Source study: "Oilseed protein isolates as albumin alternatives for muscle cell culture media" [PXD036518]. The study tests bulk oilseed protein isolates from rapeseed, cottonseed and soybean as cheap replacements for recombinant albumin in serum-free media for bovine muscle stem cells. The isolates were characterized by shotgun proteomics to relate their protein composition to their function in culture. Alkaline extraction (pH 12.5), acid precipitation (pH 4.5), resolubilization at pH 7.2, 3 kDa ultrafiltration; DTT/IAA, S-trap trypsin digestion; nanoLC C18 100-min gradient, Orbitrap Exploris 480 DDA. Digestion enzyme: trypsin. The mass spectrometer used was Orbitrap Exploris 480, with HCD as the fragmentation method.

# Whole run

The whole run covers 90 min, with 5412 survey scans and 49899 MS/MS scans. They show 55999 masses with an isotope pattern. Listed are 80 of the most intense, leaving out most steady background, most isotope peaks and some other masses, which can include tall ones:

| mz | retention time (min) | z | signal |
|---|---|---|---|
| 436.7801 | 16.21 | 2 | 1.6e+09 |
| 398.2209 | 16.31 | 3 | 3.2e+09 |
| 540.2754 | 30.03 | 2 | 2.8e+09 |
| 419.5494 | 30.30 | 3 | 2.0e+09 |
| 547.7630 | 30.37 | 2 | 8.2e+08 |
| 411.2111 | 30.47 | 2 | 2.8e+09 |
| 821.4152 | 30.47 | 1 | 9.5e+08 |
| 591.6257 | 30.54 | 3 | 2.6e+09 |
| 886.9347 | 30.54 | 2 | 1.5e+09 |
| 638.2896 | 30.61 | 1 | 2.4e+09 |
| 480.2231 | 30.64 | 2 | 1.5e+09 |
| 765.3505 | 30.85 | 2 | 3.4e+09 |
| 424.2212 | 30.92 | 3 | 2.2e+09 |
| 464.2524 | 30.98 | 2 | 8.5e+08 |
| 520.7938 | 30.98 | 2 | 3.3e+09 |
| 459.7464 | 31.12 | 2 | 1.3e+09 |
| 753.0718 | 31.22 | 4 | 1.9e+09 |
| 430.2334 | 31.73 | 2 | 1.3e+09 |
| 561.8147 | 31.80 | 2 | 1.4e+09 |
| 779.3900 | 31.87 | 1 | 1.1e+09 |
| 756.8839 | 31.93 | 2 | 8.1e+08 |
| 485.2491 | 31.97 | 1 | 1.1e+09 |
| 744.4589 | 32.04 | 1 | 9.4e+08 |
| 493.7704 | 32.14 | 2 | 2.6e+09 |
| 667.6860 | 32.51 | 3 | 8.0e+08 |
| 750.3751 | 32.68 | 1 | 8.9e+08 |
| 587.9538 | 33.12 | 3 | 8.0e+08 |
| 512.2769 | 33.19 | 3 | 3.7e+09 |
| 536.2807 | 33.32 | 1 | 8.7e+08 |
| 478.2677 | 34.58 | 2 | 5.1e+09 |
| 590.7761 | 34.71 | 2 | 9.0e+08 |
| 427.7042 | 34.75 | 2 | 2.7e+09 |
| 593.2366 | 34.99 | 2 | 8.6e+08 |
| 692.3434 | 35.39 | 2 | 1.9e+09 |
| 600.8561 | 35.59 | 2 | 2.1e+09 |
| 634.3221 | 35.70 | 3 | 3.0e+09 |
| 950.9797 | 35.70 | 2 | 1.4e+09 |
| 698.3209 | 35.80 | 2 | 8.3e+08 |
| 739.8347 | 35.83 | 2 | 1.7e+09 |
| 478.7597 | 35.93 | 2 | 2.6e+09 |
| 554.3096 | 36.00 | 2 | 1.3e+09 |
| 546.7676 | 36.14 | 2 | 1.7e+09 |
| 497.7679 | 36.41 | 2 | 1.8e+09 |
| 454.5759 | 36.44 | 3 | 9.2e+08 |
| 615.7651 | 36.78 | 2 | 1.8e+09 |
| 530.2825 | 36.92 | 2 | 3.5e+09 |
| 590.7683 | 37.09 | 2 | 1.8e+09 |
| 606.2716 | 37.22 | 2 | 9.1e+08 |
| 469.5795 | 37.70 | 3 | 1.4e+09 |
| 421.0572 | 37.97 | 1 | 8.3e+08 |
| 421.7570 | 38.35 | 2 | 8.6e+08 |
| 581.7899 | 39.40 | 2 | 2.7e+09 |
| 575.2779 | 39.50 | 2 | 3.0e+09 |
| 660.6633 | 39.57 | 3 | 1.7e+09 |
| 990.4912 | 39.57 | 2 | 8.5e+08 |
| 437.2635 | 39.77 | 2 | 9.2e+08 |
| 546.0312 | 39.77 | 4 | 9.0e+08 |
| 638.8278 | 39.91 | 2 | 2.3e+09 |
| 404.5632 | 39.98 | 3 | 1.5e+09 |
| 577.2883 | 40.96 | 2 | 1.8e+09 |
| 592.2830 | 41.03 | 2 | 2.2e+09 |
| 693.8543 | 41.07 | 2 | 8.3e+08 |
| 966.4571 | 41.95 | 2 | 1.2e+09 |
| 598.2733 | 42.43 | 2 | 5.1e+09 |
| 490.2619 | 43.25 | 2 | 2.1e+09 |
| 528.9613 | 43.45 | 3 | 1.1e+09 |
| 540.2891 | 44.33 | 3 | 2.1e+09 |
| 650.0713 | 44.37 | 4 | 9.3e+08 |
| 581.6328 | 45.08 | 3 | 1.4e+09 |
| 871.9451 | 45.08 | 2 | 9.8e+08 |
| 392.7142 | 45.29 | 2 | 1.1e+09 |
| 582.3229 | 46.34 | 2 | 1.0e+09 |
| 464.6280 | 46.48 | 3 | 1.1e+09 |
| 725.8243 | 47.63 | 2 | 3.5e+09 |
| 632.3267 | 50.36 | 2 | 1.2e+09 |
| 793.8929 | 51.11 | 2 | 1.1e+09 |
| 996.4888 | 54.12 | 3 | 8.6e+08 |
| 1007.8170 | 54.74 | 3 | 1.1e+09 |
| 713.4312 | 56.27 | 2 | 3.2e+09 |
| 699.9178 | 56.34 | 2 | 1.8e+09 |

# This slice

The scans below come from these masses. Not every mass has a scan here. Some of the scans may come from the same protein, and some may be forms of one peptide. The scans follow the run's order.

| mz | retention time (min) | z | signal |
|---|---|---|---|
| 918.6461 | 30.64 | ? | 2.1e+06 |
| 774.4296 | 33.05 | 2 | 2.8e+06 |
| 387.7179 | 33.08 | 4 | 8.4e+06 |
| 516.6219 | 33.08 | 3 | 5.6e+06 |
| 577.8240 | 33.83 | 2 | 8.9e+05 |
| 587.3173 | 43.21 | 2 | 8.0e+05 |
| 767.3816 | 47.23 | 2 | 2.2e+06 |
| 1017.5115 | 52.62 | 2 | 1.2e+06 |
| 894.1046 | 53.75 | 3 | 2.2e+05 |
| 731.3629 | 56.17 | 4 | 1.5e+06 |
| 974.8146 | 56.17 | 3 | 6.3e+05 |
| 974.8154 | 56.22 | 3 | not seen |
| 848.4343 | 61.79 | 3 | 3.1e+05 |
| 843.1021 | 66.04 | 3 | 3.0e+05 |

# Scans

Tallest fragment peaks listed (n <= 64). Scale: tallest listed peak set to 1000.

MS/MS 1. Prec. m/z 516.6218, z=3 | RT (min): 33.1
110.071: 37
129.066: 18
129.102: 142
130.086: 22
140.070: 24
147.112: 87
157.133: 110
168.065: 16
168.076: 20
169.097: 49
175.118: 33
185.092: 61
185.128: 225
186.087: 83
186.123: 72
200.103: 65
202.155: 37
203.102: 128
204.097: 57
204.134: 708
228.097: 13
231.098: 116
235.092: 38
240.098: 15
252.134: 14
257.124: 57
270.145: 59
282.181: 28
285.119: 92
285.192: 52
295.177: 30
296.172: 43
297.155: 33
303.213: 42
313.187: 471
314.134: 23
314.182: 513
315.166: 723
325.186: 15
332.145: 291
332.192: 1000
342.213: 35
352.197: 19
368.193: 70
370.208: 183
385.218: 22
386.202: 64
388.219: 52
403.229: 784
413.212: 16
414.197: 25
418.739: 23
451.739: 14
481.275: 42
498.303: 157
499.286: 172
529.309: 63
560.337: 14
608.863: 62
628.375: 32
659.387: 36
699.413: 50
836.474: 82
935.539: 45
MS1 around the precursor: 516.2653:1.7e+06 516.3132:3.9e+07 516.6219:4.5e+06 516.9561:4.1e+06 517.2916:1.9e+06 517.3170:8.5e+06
Top hit: TETPAIVHAVPEKR
Chance of being right: 90%
Next best: nothing close
Protein: Cupin type-1 domain-containing protein (LOC100813415, I1LHP6)
Peak identities:
  175.118 y1
  303.213 y2
  529.309 y4
  628.375 y5
  699.413 y6
  836.474 y7
  418.739 y7 2+
  935.539 y8
  560.337 y10 2+
  608.863 y11 2+
  659.387 y12 2+
  231.098 b2
  332.145 b3
  314.134 b3-H2O
  451.739 b9-H2O 2+
  203.102 a2
  110.071 immonium H

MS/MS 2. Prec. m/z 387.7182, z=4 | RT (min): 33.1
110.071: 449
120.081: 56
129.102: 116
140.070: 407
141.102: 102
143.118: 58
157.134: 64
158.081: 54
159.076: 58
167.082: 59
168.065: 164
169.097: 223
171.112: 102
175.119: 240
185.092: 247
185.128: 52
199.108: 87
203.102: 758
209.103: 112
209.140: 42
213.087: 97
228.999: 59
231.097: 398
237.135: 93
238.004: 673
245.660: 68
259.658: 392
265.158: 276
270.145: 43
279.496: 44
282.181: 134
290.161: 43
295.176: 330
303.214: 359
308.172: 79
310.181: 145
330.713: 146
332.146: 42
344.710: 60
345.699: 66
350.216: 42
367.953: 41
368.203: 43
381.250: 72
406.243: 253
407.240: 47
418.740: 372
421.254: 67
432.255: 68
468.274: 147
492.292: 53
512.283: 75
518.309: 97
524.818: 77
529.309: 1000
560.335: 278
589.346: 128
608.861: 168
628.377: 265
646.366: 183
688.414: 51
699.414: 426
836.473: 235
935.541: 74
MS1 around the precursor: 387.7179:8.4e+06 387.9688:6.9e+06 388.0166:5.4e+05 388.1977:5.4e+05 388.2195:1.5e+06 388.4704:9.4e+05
Same neutral mass as scan 1, at another charge and at about the same time. Shared peaks include that scan's y4, y5, y6, y7, y7 2+, y8, y10 2+ and y11 2+.
Top hit: TETPAIVHAVPEKR
Chance of being right: 99%
Next best: nothing close
Protein: Cupin type-1 domain-containing protein (LOC100813415, I1LHP6)
Peak identities:
  175.119 y1
  303.214 y2
  432.255 y3
  529.309 y4
  265.158 y4 2+
  628.377 y5
  699.414 y6
  836.473 y7
  418.740 y7 2+
  279.496 y7 3+
  935.541 y8
  468.274 y8 2+
  524.818 y9 2+
  560.335 y10 2+
  608.861 y11 2+
  406.243 y11 3+
  231.097 b2
  332.146 b3
  512.283 y4-NH3
  213.087 b2-H2O
  203.102 a2
  141.102 internal-PA-CO
  143.118 internal-AV-CO
  157.134 internal-AI-CO
  169.097 internal-PA
  171.112 internal-AV
  185.128 internal-AI
  199.108 internal-TP
  209.103 internal-HA
  209.140 internal-VH-CO
  237.135 internal-VH
  270.145 internal-TPA
  282.181 internal-PAI
  308.172 internal-VHA
  350.216 internal-IVH
  381.250 internal-PAIV
  407.240 internal-VHAV
  421.254 internal-AIVH
  518.309 internal-PAIVH
  589.346 internal-PAIVHA
  110.071 immonium H

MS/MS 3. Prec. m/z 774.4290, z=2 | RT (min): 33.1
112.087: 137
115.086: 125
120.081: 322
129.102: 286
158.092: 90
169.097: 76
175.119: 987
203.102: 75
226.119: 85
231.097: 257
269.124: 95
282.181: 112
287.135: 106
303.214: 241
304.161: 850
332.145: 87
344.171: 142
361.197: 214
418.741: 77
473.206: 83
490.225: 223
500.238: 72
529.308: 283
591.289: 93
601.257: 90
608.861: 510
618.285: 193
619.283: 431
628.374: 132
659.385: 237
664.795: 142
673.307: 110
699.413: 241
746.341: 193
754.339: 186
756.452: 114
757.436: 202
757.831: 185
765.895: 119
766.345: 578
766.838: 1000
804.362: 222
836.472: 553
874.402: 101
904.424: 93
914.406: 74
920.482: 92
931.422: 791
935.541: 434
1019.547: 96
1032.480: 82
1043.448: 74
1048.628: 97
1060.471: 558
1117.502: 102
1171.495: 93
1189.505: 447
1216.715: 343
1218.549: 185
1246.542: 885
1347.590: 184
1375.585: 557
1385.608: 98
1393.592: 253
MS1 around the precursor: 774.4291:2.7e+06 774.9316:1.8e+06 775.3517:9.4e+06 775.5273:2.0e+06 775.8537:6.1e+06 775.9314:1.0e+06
Same neutral mass as scan 1, in a different charge state and at about the same time. Recurring here: scan 1's y4, y5, y6, y7, y7 2+, y8, y11 2+ and y12 2+.
Top hit: TETPAIVHAVPEKR
Chance of being right: 99%
Next best: nothing close
Protein: Cupin type-1 domain-containing protein (LOC100813415, I1LHP6)
Peak identities:
  175.119 y1
  303.214 y2
  529.308 y4
  628.374 y5
  699.413 y6
  836.472 y7
  418.741 y7 2+
  935.541 y8
  1048.628 y9
  1216.715 y11
  608.861 y11 2+
  659.385 y12 2+
  231.097 b2
  332.145 b3
  500.238 b5
  920.482 b9
  1019.547 b10
  158.092 y1-NH3
  203.102 a2
  282.181 internal-PAI
  112.087 immonium R-NH3

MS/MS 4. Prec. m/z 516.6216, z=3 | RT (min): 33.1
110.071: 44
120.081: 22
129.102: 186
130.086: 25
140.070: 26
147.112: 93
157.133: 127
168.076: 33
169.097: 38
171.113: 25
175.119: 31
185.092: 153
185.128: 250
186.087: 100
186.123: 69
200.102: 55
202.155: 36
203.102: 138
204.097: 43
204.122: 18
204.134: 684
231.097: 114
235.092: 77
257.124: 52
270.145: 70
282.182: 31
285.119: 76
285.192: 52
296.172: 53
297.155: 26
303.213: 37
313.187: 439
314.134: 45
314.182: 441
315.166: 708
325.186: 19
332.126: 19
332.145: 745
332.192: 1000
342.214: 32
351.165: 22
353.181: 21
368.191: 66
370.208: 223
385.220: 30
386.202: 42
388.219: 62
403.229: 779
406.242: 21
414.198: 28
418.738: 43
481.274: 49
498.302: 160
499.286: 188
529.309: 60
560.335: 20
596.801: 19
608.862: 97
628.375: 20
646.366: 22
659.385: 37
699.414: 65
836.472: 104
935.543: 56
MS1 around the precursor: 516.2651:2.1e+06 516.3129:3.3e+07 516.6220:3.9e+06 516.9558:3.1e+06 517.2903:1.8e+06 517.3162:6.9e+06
The same neutral mass as scan 3, in a different charge state and at about the same time. Recurring here: that scan's y4, y5, y6, y7, y7 2+, y8, y11 2+ and y12 2+.
Top hit: TETPAIVHAVPEKR
Chance of being right: 99%
Next best: nothing close
Protein: Cupin type-1 domain-containing protein (LOC100813415, I1LHP6)
Peak identities:
  175.119 y1
  303.213 y2
  529.309 y4
  628.375 y5
  699.414 y6
  836.472 y7
  418.738 y7 2+
  935.543 y8
  560.335 y10 2+
  608.862 y11 2+
  406.242 y11 3+
  659.385 y12 2+
  231.097 b2
  332.145 b3
  314.134 b3-H2O
  203.102 a2
  110.071 immonium H

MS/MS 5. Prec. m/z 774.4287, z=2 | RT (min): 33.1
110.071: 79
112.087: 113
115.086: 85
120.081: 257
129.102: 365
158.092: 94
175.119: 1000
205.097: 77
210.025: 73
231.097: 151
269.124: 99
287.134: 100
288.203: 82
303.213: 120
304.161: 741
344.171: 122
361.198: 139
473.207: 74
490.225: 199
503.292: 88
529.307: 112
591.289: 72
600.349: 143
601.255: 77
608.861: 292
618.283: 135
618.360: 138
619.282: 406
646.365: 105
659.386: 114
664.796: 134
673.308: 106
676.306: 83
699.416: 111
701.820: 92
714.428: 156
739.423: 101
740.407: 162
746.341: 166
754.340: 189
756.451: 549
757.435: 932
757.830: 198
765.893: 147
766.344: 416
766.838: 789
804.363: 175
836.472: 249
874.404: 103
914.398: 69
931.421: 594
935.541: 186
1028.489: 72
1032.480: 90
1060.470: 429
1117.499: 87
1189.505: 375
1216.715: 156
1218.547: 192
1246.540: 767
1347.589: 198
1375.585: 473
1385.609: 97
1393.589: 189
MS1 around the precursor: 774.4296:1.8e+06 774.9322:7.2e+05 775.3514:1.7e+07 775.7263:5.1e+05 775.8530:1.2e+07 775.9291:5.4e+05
The same neutral mass as scan 4, at another charge and at about the same time. Shared peaks include that scan's y1, y2, y4, y6, y7, y8, y11 2+ and y12 2+.
Top hit: TETPAIVHAVPEKR
Chance of being right: 98%
Next best: nothing close
Protein: Cupin type-1 domain-containing protein (LOC100813415, I1LHP6)
Peak identities:
  175.119 y1
  303.213 y2
  529.307 y4
  699.416 y6
  836.472 y7
  935.541 y8
  1216.715 y11
  608.861 y11 2+
  659.386 y12 2+
  231.097 b2
  158.092 y1-NH3
  600.349 y11-NH3 2+
  110.071 immonium H
  112.087 immonium R-NH3

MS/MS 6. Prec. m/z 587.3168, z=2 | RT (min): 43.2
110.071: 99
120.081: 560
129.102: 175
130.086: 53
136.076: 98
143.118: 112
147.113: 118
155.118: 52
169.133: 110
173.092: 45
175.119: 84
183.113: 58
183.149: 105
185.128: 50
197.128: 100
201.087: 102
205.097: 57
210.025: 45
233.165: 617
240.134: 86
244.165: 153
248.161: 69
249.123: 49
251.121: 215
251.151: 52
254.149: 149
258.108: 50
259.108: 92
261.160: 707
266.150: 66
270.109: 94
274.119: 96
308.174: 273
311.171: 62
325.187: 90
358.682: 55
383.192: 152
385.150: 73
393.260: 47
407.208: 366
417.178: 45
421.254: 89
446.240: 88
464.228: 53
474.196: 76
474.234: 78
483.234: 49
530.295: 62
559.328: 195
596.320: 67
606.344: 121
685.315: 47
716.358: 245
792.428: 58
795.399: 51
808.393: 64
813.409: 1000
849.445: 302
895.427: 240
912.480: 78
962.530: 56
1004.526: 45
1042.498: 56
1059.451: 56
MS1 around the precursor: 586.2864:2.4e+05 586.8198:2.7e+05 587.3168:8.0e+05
Top hit: NPIGWSTAVTK
Chance of being right: 90%
Next best: nothing close
Protein: Cupin type-1 domain-containing protein (LOC100813415, I1LHP6)
Peak identities:
  147.113 y1
  248.161 y2
  606.344 y6
  792.428 y7
  849.445 y8
  962.530 y9
  530.295 y10 2+
  325.187 b3
  129.102 y1-H2O
  130.086 y1-NH3

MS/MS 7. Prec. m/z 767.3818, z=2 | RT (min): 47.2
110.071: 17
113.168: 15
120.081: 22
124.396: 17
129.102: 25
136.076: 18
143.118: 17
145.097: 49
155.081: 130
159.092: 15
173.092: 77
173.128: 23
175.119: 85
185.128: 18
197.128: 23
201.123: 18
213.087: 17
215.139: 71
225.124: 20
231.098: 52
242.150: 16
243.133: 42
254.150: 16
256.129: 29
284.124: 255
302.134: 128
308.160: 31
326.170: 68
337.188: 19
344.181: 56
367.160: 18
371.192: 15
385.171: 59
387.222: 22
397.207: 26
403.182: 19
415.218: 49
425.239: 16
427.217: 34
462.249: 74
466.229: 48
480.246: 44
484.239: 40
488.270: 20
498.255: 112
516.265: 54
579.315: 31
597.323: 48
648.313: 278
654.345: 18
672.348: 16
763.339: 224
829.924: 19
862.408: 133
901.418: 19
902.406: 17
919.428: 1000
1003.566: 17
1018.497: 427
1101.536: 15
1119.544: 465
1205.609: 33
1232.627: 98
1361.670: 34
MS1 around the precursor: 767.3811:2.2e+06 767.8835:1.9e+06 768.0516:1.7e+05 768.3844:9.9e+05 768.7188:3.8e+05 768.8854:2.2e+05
Top hit: ATELTVGVDGEGMVR
Chance of being right: 99%
Next best: nothing close
Protein: Cupin type-1 domain-containing protein (LOC100813415, I1LHP6)
Peak identities:
  175.119 y1
  462.249 y4
  648.313 y6
  763.339 y7
  862.408 y8
  919.428 y9
  1018.497 y10
  1119.544 y11
  1232.627 y12
  1361.670 y13
  173.092 b2
  302.134 b3
  415.218 b4
  516.265 b5
  672.348 b7
  901.418 y9-H2O
  902.406 y9-NH3
  1101.536 y11-H2O
  155.081 b2-H2O
  284.124 b3-H2O
  397.207 b4-H2O
  498.255 b5-H2O
  597.323 b6-H2O
  654.345 b7-H2O
  145.097 a2
  387.222 a4
  488.270 a5
  173.128 internal-TV-CO
  197.128 internal-LT-H2O
  201.123 internal-TV
  213.087 internal-TE-H2O
  215.139 internal-LT
  225.124 internal-EL-H2O
  231.098 internal-TE
  243.133 internal-EL
  326.170 internal-TEL-H2O
  344.181 internal-TEL
  371.192 internal-VGVD

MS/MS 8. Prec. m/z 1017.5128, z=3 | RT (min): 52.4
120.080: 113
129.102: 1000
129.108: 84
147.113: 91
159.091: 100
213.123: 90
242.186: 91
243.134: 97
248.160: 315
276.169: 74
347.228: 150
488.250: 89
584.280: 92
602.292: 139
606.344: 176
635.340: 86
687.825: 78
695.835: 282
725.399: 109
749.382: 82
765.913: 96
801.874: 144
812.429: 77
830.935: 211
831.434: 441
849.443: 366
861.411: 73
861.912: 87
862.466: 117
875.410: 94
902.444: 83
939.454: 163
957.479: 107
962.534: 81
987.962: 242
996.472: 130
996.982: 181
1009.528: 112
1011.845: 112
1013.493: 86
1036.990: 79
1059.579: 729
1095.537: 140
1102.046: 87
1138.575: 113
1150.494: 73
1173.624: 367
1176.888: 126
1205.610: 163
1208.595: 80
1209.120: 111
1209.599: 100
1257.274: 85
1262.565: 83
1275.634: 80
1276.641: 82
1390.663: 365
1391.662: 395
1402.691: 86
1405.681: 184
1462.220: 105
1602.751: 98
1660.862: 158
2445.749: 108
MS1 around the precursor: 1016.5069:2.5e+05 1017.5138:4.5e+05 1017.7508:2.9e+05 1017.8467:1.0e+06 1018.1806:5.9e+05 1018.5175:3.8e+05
Compared with scan 6, the neutral mass is about 1876.90 Da heavier. Recurring here: that scan's y1, y2, y6, y8 and y9.
Top hit: KLETYNIFEHDPDFKNPIGWSTAVTK
Chance of being right: 99%
Next best: nothing close
Protein: Cupin type-1 domain-containing protein (LOC100813415, I1LHP6)
Peak identities:
  147.113 y1
  248.160 y2
  347.228 y3
  606.344 y6
  849.443 y8
  962.534 y9
  1059.579 y10
  1173.624 y11
  1660.862 y15
  830.935 y15 2+
  1208.595 y21 2+
  242.186 b2
  635.340 b5
  749.382 b6
  862.466 b7
  1009.528 b8
  1138.575 b9
  1275.634 b10
  1390.663 b11
  695.835 b11 2+
  1602.751 b13
  801.874 b13 2+
  875.410 b14 2+
  939.454 b15 2+
  996.472 b16 2+
  129.102 y1-H2O
  831.434 y8-H2O
  987.962 b16-NH3 2+
  1011.845 precursor-NH3 3+
  243.134 internal-LE
  276.169 internal-FK
  488.250 internal-PDFK
  602.292 internal-PDFKN
  120.080 immonium F
  159.091 immonium W
  996.982 b16 2+ isotope
  1276.641 b10 isotope
  1391.662 b11 isotope

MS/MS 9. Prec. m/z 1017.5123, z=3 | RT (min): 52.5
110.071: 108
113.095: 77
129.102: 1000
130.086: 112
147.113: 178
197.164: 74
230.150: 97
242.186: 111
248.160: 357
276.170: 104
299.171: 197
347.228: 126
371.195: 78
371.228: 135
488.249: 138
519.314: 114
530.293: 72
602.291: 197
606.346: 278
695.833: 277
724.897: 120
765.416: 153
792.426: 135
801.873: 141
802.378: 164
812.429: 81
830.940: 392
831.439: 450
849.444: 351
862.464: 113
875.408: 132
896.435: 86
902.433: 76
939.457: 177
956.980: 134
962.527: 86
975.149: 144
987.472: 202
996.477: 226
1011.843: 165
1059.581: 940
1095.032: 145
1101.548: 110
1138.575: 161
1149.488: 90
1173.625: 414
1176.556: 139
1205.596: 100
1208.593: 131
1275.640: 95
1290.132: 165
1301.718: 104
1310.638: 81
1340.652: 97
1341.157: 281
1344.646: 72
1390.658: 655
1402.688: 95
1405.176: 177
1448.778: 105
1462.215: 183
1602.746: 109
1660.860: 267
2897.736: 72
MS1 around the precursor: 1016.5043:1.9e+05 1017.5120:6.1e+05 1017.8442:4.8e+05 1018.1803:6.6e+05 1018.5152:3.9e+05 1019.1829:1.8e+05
The same precursor as scan 8 and at about the same time. Shared peaks include that scan's y6, y8, y9, y10, y11, y15, y15 2+ and y21 2+.
Top hit: KLETYNIFEHDPDFKNPIGWSTAVTK
Chance of being right: 99%
Next best: nothing close
Protein: Cupin type-1 domain-containing protein (LOC100813415, I1LHP6)
Peak identities:
  147.113 y1
  248.160 y2
  347.228 y3
  519.314 y5
  606.346 y6
  792.426 y7
  849.444 y8
  962.527 y9
  1059.581 y10
  530.293 y10 2+
  1173.625 y11
  1301.718 y12
  1448.778 y13
  724.897 y13 2+
  1660.860 y15
  830.940 y15 2+
  956.980 y17 2+
  1095.032 y19 2+
  1208.593 y21 2+
  1290.132 y22 2+
  1340.652 y23 2+
  1405.176 y24 2+
  242.186 b2
  371.228 b3
  862.464 b7
  1138.575 b9
  1275.640 b10
  1390.658 b11
  695.833 b11 2+
  1602.746 b13
  801.873 b13 2+
  875.408 b14 2+
  939.457 b15 2+
  996.477 b16 2+
  1101.548 b18 2+
  129.102 y1-H2O
  130.086 y1-NH3
  230.150 y2-H2O
  831.439 y8-H2O
  987.472 b16-H2O 2+
  1011.843 precursor-NH3 3+
  276.170 internal-FK
  488.249 internal-PDFK
  602.291 internal-PDFKN
  110.071 immonium H
  802.378 b13 2+ isotope
  1341.157 y23 2+ isotope

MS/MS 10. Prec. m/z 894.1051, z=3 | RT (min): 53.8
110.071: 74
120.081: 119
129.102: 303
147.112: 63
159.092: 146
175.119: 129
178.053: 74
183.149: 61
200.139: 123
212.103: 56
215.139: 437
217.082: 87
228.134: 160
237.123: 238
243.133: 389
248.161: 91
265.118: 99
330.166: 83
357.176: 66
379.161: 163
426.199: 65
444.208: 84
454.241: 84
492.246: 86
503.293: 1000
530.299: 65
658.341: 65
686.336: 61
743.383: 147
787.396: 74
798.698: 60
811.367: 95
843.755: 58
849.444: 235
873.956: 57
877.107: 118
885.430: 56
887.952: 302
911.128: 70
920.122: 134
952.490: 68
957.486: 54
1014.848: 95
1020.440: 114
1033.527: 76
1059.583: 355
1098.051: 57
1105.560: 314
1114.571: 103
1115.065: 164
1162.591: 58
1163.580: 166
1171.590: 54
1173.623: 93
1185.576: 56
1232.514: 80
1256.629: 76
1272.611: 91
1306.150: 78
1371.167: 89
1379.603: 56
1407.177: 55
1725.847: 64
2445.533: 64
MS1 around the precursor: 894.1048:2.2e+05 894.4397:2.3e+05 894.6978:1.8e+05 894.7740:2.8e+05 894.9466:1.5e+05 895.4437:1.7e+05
Compared with scan 9, this peptide measures about 370.22 Da lighter. Recurring here: that scan's y1, y2, y8, y10, y10 2+ and y11. Moved by the same mass, divided by the ion's charge: scan 9's b7 to 492.246 (b4 here), b11 to 1020.440 (b8 here), b13 to 1232.514 (b10 here), b16 2+ to 811.367 (b13 2+ here).
Top hit: TYNIFEHDPDFKNPIGWSTAVTK
Chance of being right: 99%
Next best: nothing close
Protein: Cupin type-1 domain-containing protein (LOC100813415, I1LHP6)
Peak identities:
  147.112 y1
  248.161 y2
  849.444 y8
  1059.583 y10
  530.299 y10 2+
  1173.623 y11
  265.118 b2
  379.161 b3
  492.246 b4
  1020.440 b8
  1232.514 b10
  811.367 b13 2+
  129.102 y1-H2O
  444.208 b7-H2O 2+
  237.123 a2
  110.071 immonium H
  120.081 immonium F
  159.092 immonium W

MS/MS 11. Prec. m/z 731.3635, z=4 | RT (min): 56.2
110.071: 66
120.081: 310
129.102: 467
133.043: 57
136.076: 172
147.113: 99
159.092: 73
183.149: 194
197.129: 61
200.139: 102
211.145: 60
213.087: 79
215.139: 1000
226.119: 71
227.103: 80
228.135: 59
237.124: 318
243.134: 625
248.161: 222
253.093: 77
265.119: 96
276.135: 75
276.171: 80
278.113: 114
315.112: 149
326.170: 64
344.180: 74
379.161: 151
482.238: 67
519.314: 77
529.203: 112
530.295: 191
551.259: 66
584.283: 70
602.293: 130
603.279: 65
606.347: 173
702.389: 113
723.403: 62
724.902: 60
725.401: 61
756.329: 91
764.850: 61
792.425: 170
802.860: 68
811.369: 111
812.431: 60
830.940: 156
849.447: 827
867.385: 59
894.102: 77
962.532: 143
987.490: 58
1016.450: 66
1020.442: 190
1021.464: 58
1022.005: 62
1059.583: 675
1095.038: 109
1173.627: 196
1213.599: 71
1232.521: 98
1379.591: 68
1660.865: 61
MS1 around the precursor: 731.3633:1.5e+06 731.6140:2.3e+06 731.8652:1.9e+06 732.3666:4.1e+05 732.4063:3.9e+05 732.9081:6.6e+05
Relative to scan 9, this peptide measures about 128.09 Da lighter. The peaks in common include scan 9's y9, y10, y10 2+, y11, y13 2+, y15, y15 2+ and y19 2+. Shifted by that mass, divided by the ion's charge: scan 9's b3 to 243.134 (b2 here), b14 2+ to 811.369 (b13 2+ here).
Top hit: LETYNIFEHDPDFKNPIGWSTAVTK
Chance of being right: 99%
Next best: nothing close
Protein: Cupin type-1 domain-containing protein (LOC100813415, I1LHP6)
Peak identities:
  147.113 y1
  248.161 y2
  519.314 y5
  606.347 y6
  792.425 y7
  849.447 y8
  962.532 y9
  1059.583 y10
  530.295 y10 2+
  1173.627 y11
  724.902 y13 2+
  1660.865 y15
  830.940 y15 2+
  1095.038 y19 2+
  894.102 y23 3+
  243.134 b2
  344.180 b3
  811.369 b13 2+
  129.102 y1-H2O
  326.170 b3-H2O
  603.279 b5-H2O
  215.139 a2
  183.149 internal-PI-CO
  200.139 internal-NI-CO
  211.145 internal-PI
  213.087 internal-DP
  228.135 internal-NI
  237.124 internal-TY-CO
  253.093 internal-HD
  265.119 internal-TY
  276.171 internal-FK
  278.113 internal-YN
  379.161 internal-TYN
  529.203 internal-FEHD
  602.293 internal-PDFKN
  110.071 immonium H
  120.081 immonium F
  136.076 immonium Y
  159.092 immonium W
  725.401 y13 2+ isotope

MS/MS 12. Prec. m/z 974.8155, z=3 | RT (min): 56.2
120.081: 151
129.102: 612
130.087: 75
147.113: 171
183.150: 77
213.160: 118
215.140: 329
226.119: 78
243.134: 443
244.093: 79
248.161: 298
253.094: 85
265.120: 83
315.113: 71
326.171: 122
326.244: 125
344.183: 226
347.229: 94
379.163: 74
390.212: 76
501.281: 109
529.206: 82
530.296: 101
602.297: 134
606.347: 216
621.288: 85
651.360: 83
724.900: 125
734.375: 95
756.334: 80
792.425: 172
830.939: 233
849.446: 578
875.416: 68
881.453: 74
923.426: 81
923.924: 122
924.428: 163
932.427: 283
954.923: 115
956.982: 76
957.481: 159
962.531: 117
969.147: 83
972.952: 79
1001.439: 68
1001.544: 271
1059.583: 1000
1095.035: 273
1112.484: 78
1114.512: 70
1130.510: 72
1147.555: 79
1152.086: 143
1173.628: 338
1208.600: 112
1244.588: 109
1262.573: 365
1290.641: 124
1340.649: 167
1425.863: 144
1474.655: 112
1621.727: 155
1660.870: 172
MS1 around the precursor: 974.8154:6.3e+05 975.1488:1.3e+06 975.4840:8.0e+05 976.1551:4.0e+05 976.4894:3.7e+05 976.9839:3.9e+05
Same neutral mass as scan 11, at another charge and at about the same time. Shared peaks include scan 11's y9, y10, y10 2+, y11, y13 2+, y15, y15 2+ and y19 2+.
Top hit: LETYNIFEHDPDFKNPIGWSTAVTK
Chance of being right: 99%
Next best: nothing close
Protein: Cupin type-1 domain-containing protein (LOC100813415, I1LHP6)
Peak identities:
  147.113 y1
  248.161 y2
  347.229 y3
  606.347 y6
  792.425 y7
  849.446 y8
  962.531 y9
  1059.583 y10
  530.296 y10 2+
  1173.628 y11
  651.360 y12 2+
  724.900 y13 2+
  1660.870 y15
  830.939 y15 2+
  956.982 y17 2+
  1095.035 y19 2+
  1208.600 y21 2+
  1340.649 y23 2+
  243.134 b2
  344.183 b3
  621.288 b5
  734.375 b6
  1147.555 b9
  1262.573 b10
  1474.655 b12
  1621.727 b13
  875.416 b14 2+
  932.427 b15 2+
  129.102 y1-H2O
  130.087 y1-NH3
  326.171 b3-H2O
  1130.510 b9-NH3
  923.426 b15-H2O 2+
  923.924 b15-NH3 2+
  1244.588 b21-NH3 2+
  215.140 a2
  969.147 precursor-NH3 3+
  253.094 internal-HD
  265.120 internal-TY
  379.163 internal-TYN
  390.212 internal-FKN
  529.206 internal-FEHD
  602.297 internal-PDFKN
  120.081 immonium F
  924.428 b15-NH3 2+ isotope
  957.481 y17 2+ isotope

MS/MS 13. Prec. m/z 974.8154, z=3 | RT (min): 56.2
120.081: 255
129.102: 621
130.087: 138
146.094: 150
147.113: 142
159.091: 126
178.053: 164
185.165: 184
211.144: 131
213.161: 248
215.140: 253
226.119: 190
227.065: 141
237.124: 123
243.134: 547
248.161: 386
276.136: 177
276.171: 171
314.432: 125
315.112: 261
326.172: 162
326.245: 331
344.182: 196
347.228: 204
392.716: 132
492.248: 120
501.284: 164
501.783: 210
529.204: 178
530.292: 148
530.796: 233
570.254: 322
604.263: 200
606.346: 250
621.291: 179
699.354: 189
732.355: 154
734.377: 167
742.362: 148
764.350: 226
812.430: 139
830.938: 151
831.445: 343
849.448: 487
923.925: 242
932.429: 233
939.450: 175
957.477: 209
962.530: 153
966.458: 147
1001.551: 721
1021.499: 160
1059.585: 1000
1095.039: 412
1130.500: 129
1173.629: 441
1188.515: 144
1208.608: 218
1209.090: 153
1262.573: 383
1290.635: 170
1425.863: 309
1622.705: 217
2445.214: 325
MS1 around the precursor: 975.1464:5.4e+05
The same precursor as scan 12 and at about the same time. Shared peaks include scan 12's y8, y9, y10, y10 2+, y11, y15 2+, y19 2+ and y21 2+.
Top hit: LETYNIFEHDPDFKNPIGWSTAVTK
Chance of being right: 99%
Next best: nothing close
Protein: Cupin type-1 domain-containing protein (LOC100813415, I1LHP6)
Peak identities:
  147.113 y1
  248.161 y2
  347.228 y3
  606.346 y6
  849.448 y8
  962.530 y9
  1059.585 y10
  530.292 y10 2+
  1173.629 y11
  830.938 y15 2+
  1021.499 y18 2+
  1095.039 y19 2+
  1208.608 y21 2+
  243.134 b2
  344.182 b3
  621.291 b5
  734.377 b6
  1262.573 b10
  932.429 b15 2+
  129.102 y1-H2O
  130.087 y1-NH3
  831.445 y8-H2O
  326.172 b3-H2O
  604.263 b5-NH3
  923.925 b15-NH3 2+
  215.140 a2
  211.144 internal-PI
  276.171 internal-FK
  492.248 internal-TYNI
  529.204 internal-FEHD
  120.081 immonium F
  159.091 immonium W

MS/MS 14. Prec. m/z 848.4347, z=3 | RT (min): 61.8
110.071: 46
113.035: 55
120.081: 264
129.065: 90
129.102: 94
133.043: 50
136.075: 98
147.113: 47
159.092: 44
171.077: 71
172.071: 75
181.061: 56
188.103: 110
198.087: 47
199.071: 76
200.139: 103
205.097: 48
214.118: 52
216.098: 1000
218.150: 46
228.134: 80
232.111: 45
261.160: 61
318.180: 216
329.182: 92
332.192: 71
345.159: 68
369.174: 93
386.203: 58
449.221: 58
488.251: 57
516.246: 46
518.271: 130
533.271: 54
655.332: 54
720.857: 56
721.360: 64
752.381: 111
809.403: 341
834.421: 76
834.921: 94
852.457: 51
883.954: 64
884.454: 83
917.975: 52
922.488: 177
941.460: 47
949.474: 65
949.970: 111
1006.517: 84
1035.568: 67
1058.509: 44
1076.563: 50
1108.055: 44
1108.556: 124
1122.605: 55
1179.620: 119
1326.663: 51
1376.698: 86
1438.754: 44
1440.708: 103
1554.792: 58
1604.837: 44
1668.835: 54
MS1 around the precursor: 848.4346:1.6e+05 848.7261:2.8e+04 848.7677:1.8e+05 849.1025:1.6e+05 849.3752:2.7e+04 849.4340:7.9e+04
Top hit: TNIGFLMVNLNM(ox)GSILGPHWNAK
Chance of being right: 99%
Next best: nothing close
Protein: Cupin type-1 domain-containing protein (LOC100813415, I1LHP6)
Peak identities:
  147.113 y1
  218.150 y2
  332.192 y3
  518.271 y4
  655.332 y5
  752.381 y6
  809.403 y7
  922.488 y8
  1035.568 y9
  1122.605 y10
  1179.620 y11
  1326.663 y12
  1440.708 y13
  720.857 y13 2+
  834.421 y15 2+
  883.954 y16 2+
  949.474 y17 2+
  1108.055 y20 2+
  216.098 b2
  329.182 b3
  386.203 b4
  533.271 b5
  129.102 y1-H2O
  200.139 y2-H2O
  1376.698 y13-CH4SO
  198.087 b2-H2O
  199.071 b2-NH3
  369.174 b4-NH3
  516.246 b5-NH3
  188.103 a2
  205.097 internal-GF
  214.118 internal-VN
  228.134 internal-NI
  261.160 internal-FL
  318.180 internal-IGF
  345.159 internal-MVN
  449.221 internal-GFLM
  110.071 immonium H
  120.081 immonium F
  159.092 immonium W
  721.360 y13 2+ isotope
  834.921 y15 2+ isotope
  884.454 y16 2+ isotope
  949.970 y17 2+ isotope

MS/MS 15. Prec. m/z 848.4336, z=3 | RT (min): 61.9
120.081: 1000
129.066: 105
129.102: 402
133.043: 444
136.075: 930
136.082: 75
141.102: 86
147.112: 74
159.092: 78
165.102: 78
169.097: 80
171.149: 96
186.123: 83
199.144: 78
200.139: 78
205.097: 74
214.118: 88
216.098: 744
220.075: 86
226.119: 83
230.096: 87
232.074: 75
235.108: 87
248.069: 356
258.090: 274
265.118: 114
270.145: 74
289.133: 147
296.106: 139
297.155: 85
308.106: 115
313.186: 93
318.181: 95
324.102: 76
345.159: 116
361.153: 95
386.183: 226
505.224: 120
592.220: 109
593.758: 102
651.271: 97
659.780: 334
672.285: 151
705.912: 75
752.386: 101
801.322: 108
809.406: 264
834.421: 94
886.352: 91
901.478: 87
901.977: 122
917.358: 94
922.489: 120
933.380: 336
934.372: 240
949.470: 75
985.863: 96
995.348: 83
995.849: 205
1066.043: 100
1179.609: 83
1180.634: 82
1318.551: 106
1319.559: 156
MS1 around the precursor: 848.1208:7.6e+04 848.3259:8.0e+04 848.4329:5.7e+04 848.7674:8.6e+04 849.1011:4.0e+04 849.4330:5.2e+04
The same precursor as scan 14 and at about the same time. The peaks in common include scan 14's b2, y1, y6, y7, y8, y11, y15 2+ and y17 2+.
Top hit: TNIGFLMVNLNM(ox)GSILGPHWNAK
Chance of being right: 85%
Next best: other (confidence 15%)
Protein: Cupin type-1 domain-containing protein (LOC100813415, I1LHP6)
Peak identities:
  147.112 y1
  752.386 y6
  809.406 y7
  922.489 y8
  1179.609 y11
  834.421 y15 2+
  949.470 y17 2+
  216.098 b2
  129.102 y1-H2O
  200.139 y2-H2O
  318.181 internal-IGF
  345.159 internal-MVN
  120.081 immonium F
  159.092 immonium W

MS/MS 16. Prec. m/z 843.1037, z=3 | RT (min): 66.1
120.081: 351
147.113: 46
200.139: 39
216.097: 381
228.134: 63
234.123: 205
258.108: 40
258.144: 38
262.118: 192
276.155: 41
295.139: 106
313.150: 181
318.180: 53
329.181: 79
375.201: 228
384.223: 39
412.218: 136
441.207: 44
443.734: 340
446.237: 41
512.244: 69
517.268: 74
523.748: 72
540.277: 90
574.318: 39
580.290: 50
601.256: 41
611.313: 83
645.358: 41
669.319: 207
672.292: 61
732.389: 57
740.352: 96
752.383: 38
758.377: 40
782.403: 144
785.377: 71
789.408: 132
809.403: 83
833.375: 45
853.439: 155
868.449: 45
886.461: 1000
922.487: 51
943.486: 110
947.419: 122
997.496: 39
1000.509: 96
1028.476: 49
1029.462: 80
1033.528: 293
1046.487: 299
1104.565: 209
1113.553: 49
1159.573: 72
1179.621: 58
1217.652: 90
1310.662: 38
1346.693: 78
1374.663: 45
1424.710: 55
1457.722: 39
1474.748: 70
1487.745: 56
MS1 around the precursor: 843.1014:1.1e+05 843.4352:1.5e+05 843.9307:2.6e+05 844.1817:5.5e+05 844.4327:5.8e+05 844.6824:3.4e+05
Relative to scan 15, this peptide measures about 15.99 Da lighter. Shared peaks include scan 15's b2, y1, y6, y7, y8 and y11.
Top hit: TNIGFLMVNLNMGSILGPHWNAK
Chance of being right: 90%
Next best: nothing close
Protein: Cupin type-1 domain-containing protein (LOC100813415, I1LHP6)
Peak identities:
  147.113 y1
  752.383 y6
  809.403 y7
  922.487 y8
  1179.621 y11
  1310.662 y12
  1424.710 y13
  216.097 b2
  329.181 b3
  200.139 y2-H2O
  120.081 immonium F
Probably mixed in: NFLAGSQDNVISQIPSQVQELAFPGSAQAVEK [z=4] - b2 262.118, y2 276.155, b3 375.201, b4 446.237, y5 574.318, y6 645.358, y7 732.389, y8 789.408, b8 833.375, y9 886.461, b9 947.419, y10 1033.528, b10 1046.487, y11 1104.565, b11 1159.573, y12 1217.652, y13 1346.693, b13 1374.663, y14 1474.748, b14 1487.745

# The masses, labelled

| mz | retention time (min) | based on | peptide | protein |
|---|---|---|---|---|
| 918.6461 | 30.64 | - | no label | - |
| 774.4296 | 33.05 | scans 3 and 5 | TETPAIVHAVPEKR | Cupin type-1 domain-containing protein (I1LHP6) |
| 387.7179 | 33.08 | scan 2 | TETPAIVHAVPEKR | Cupin type-1 domain-containing protein (I1LHP6) |
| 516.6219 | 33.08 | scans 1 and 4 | TETPAIVHAVPEKR | Cupin type-1 domain-containing protein (I1LHP6) |
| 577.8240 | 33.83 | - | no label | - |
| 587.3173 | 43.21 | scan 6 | NPIGWSTAVTK | Cupin type-1 domain-containing protein (I1LHP6) |
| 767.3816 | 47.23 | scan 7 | ATELTVGVDGEGMVR | Cupin type-1 domain-containing protein (I1LHP6) |
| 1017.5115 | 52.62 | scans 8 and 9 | KLETYNIFEHDPDFKNPIGWSTAVTK | Cupin type-1 domain-containing protein (I1LHP6) |
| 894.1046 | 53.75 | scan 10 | TYNIFEHDPDFKNPIGWSTAVTK | Cupin type-1 domain-containing protein (I1LHP6) |
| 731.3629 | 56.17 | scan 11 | LETYNIFEHDPDFKNPIGWSTAVTK | Cupin type-1 domain-containing protein (I1LHP6) |
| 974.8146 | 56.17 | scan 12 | LETYNIFEHDPDFKNPIGWSTAVTK | Cupin type-1 domain-containing protein (I1LHP6) |
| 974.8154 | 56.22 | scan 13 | LETYNIFEHDPDFKNPIGWSTAVTK | Cupin type-1 domain-containing protein (I1LHP6) |
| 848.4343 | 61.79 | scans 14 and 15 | TNIGFLMVNLNM(ox)GSILGPHWNAK | Cupin type-1 domain-containing protein (I1LHP6) |
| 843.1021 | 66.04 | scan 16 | TNIGFLMVNLNMGSILGPHWNAK | Cupin type-1 domain-containing protein (I1LHP6) |

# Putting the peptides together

- Scans 1, 2, 3, 4, 5, 6, 7, 8, 9, 10, 11, 12, 13, 14, 15 and 16: 7 peptides of Cupin type-1 domain-containing protein (LOC100813415, I1LHP6). These scans cover residues 200-213, 236-261 and 270-307 of its 696 residues.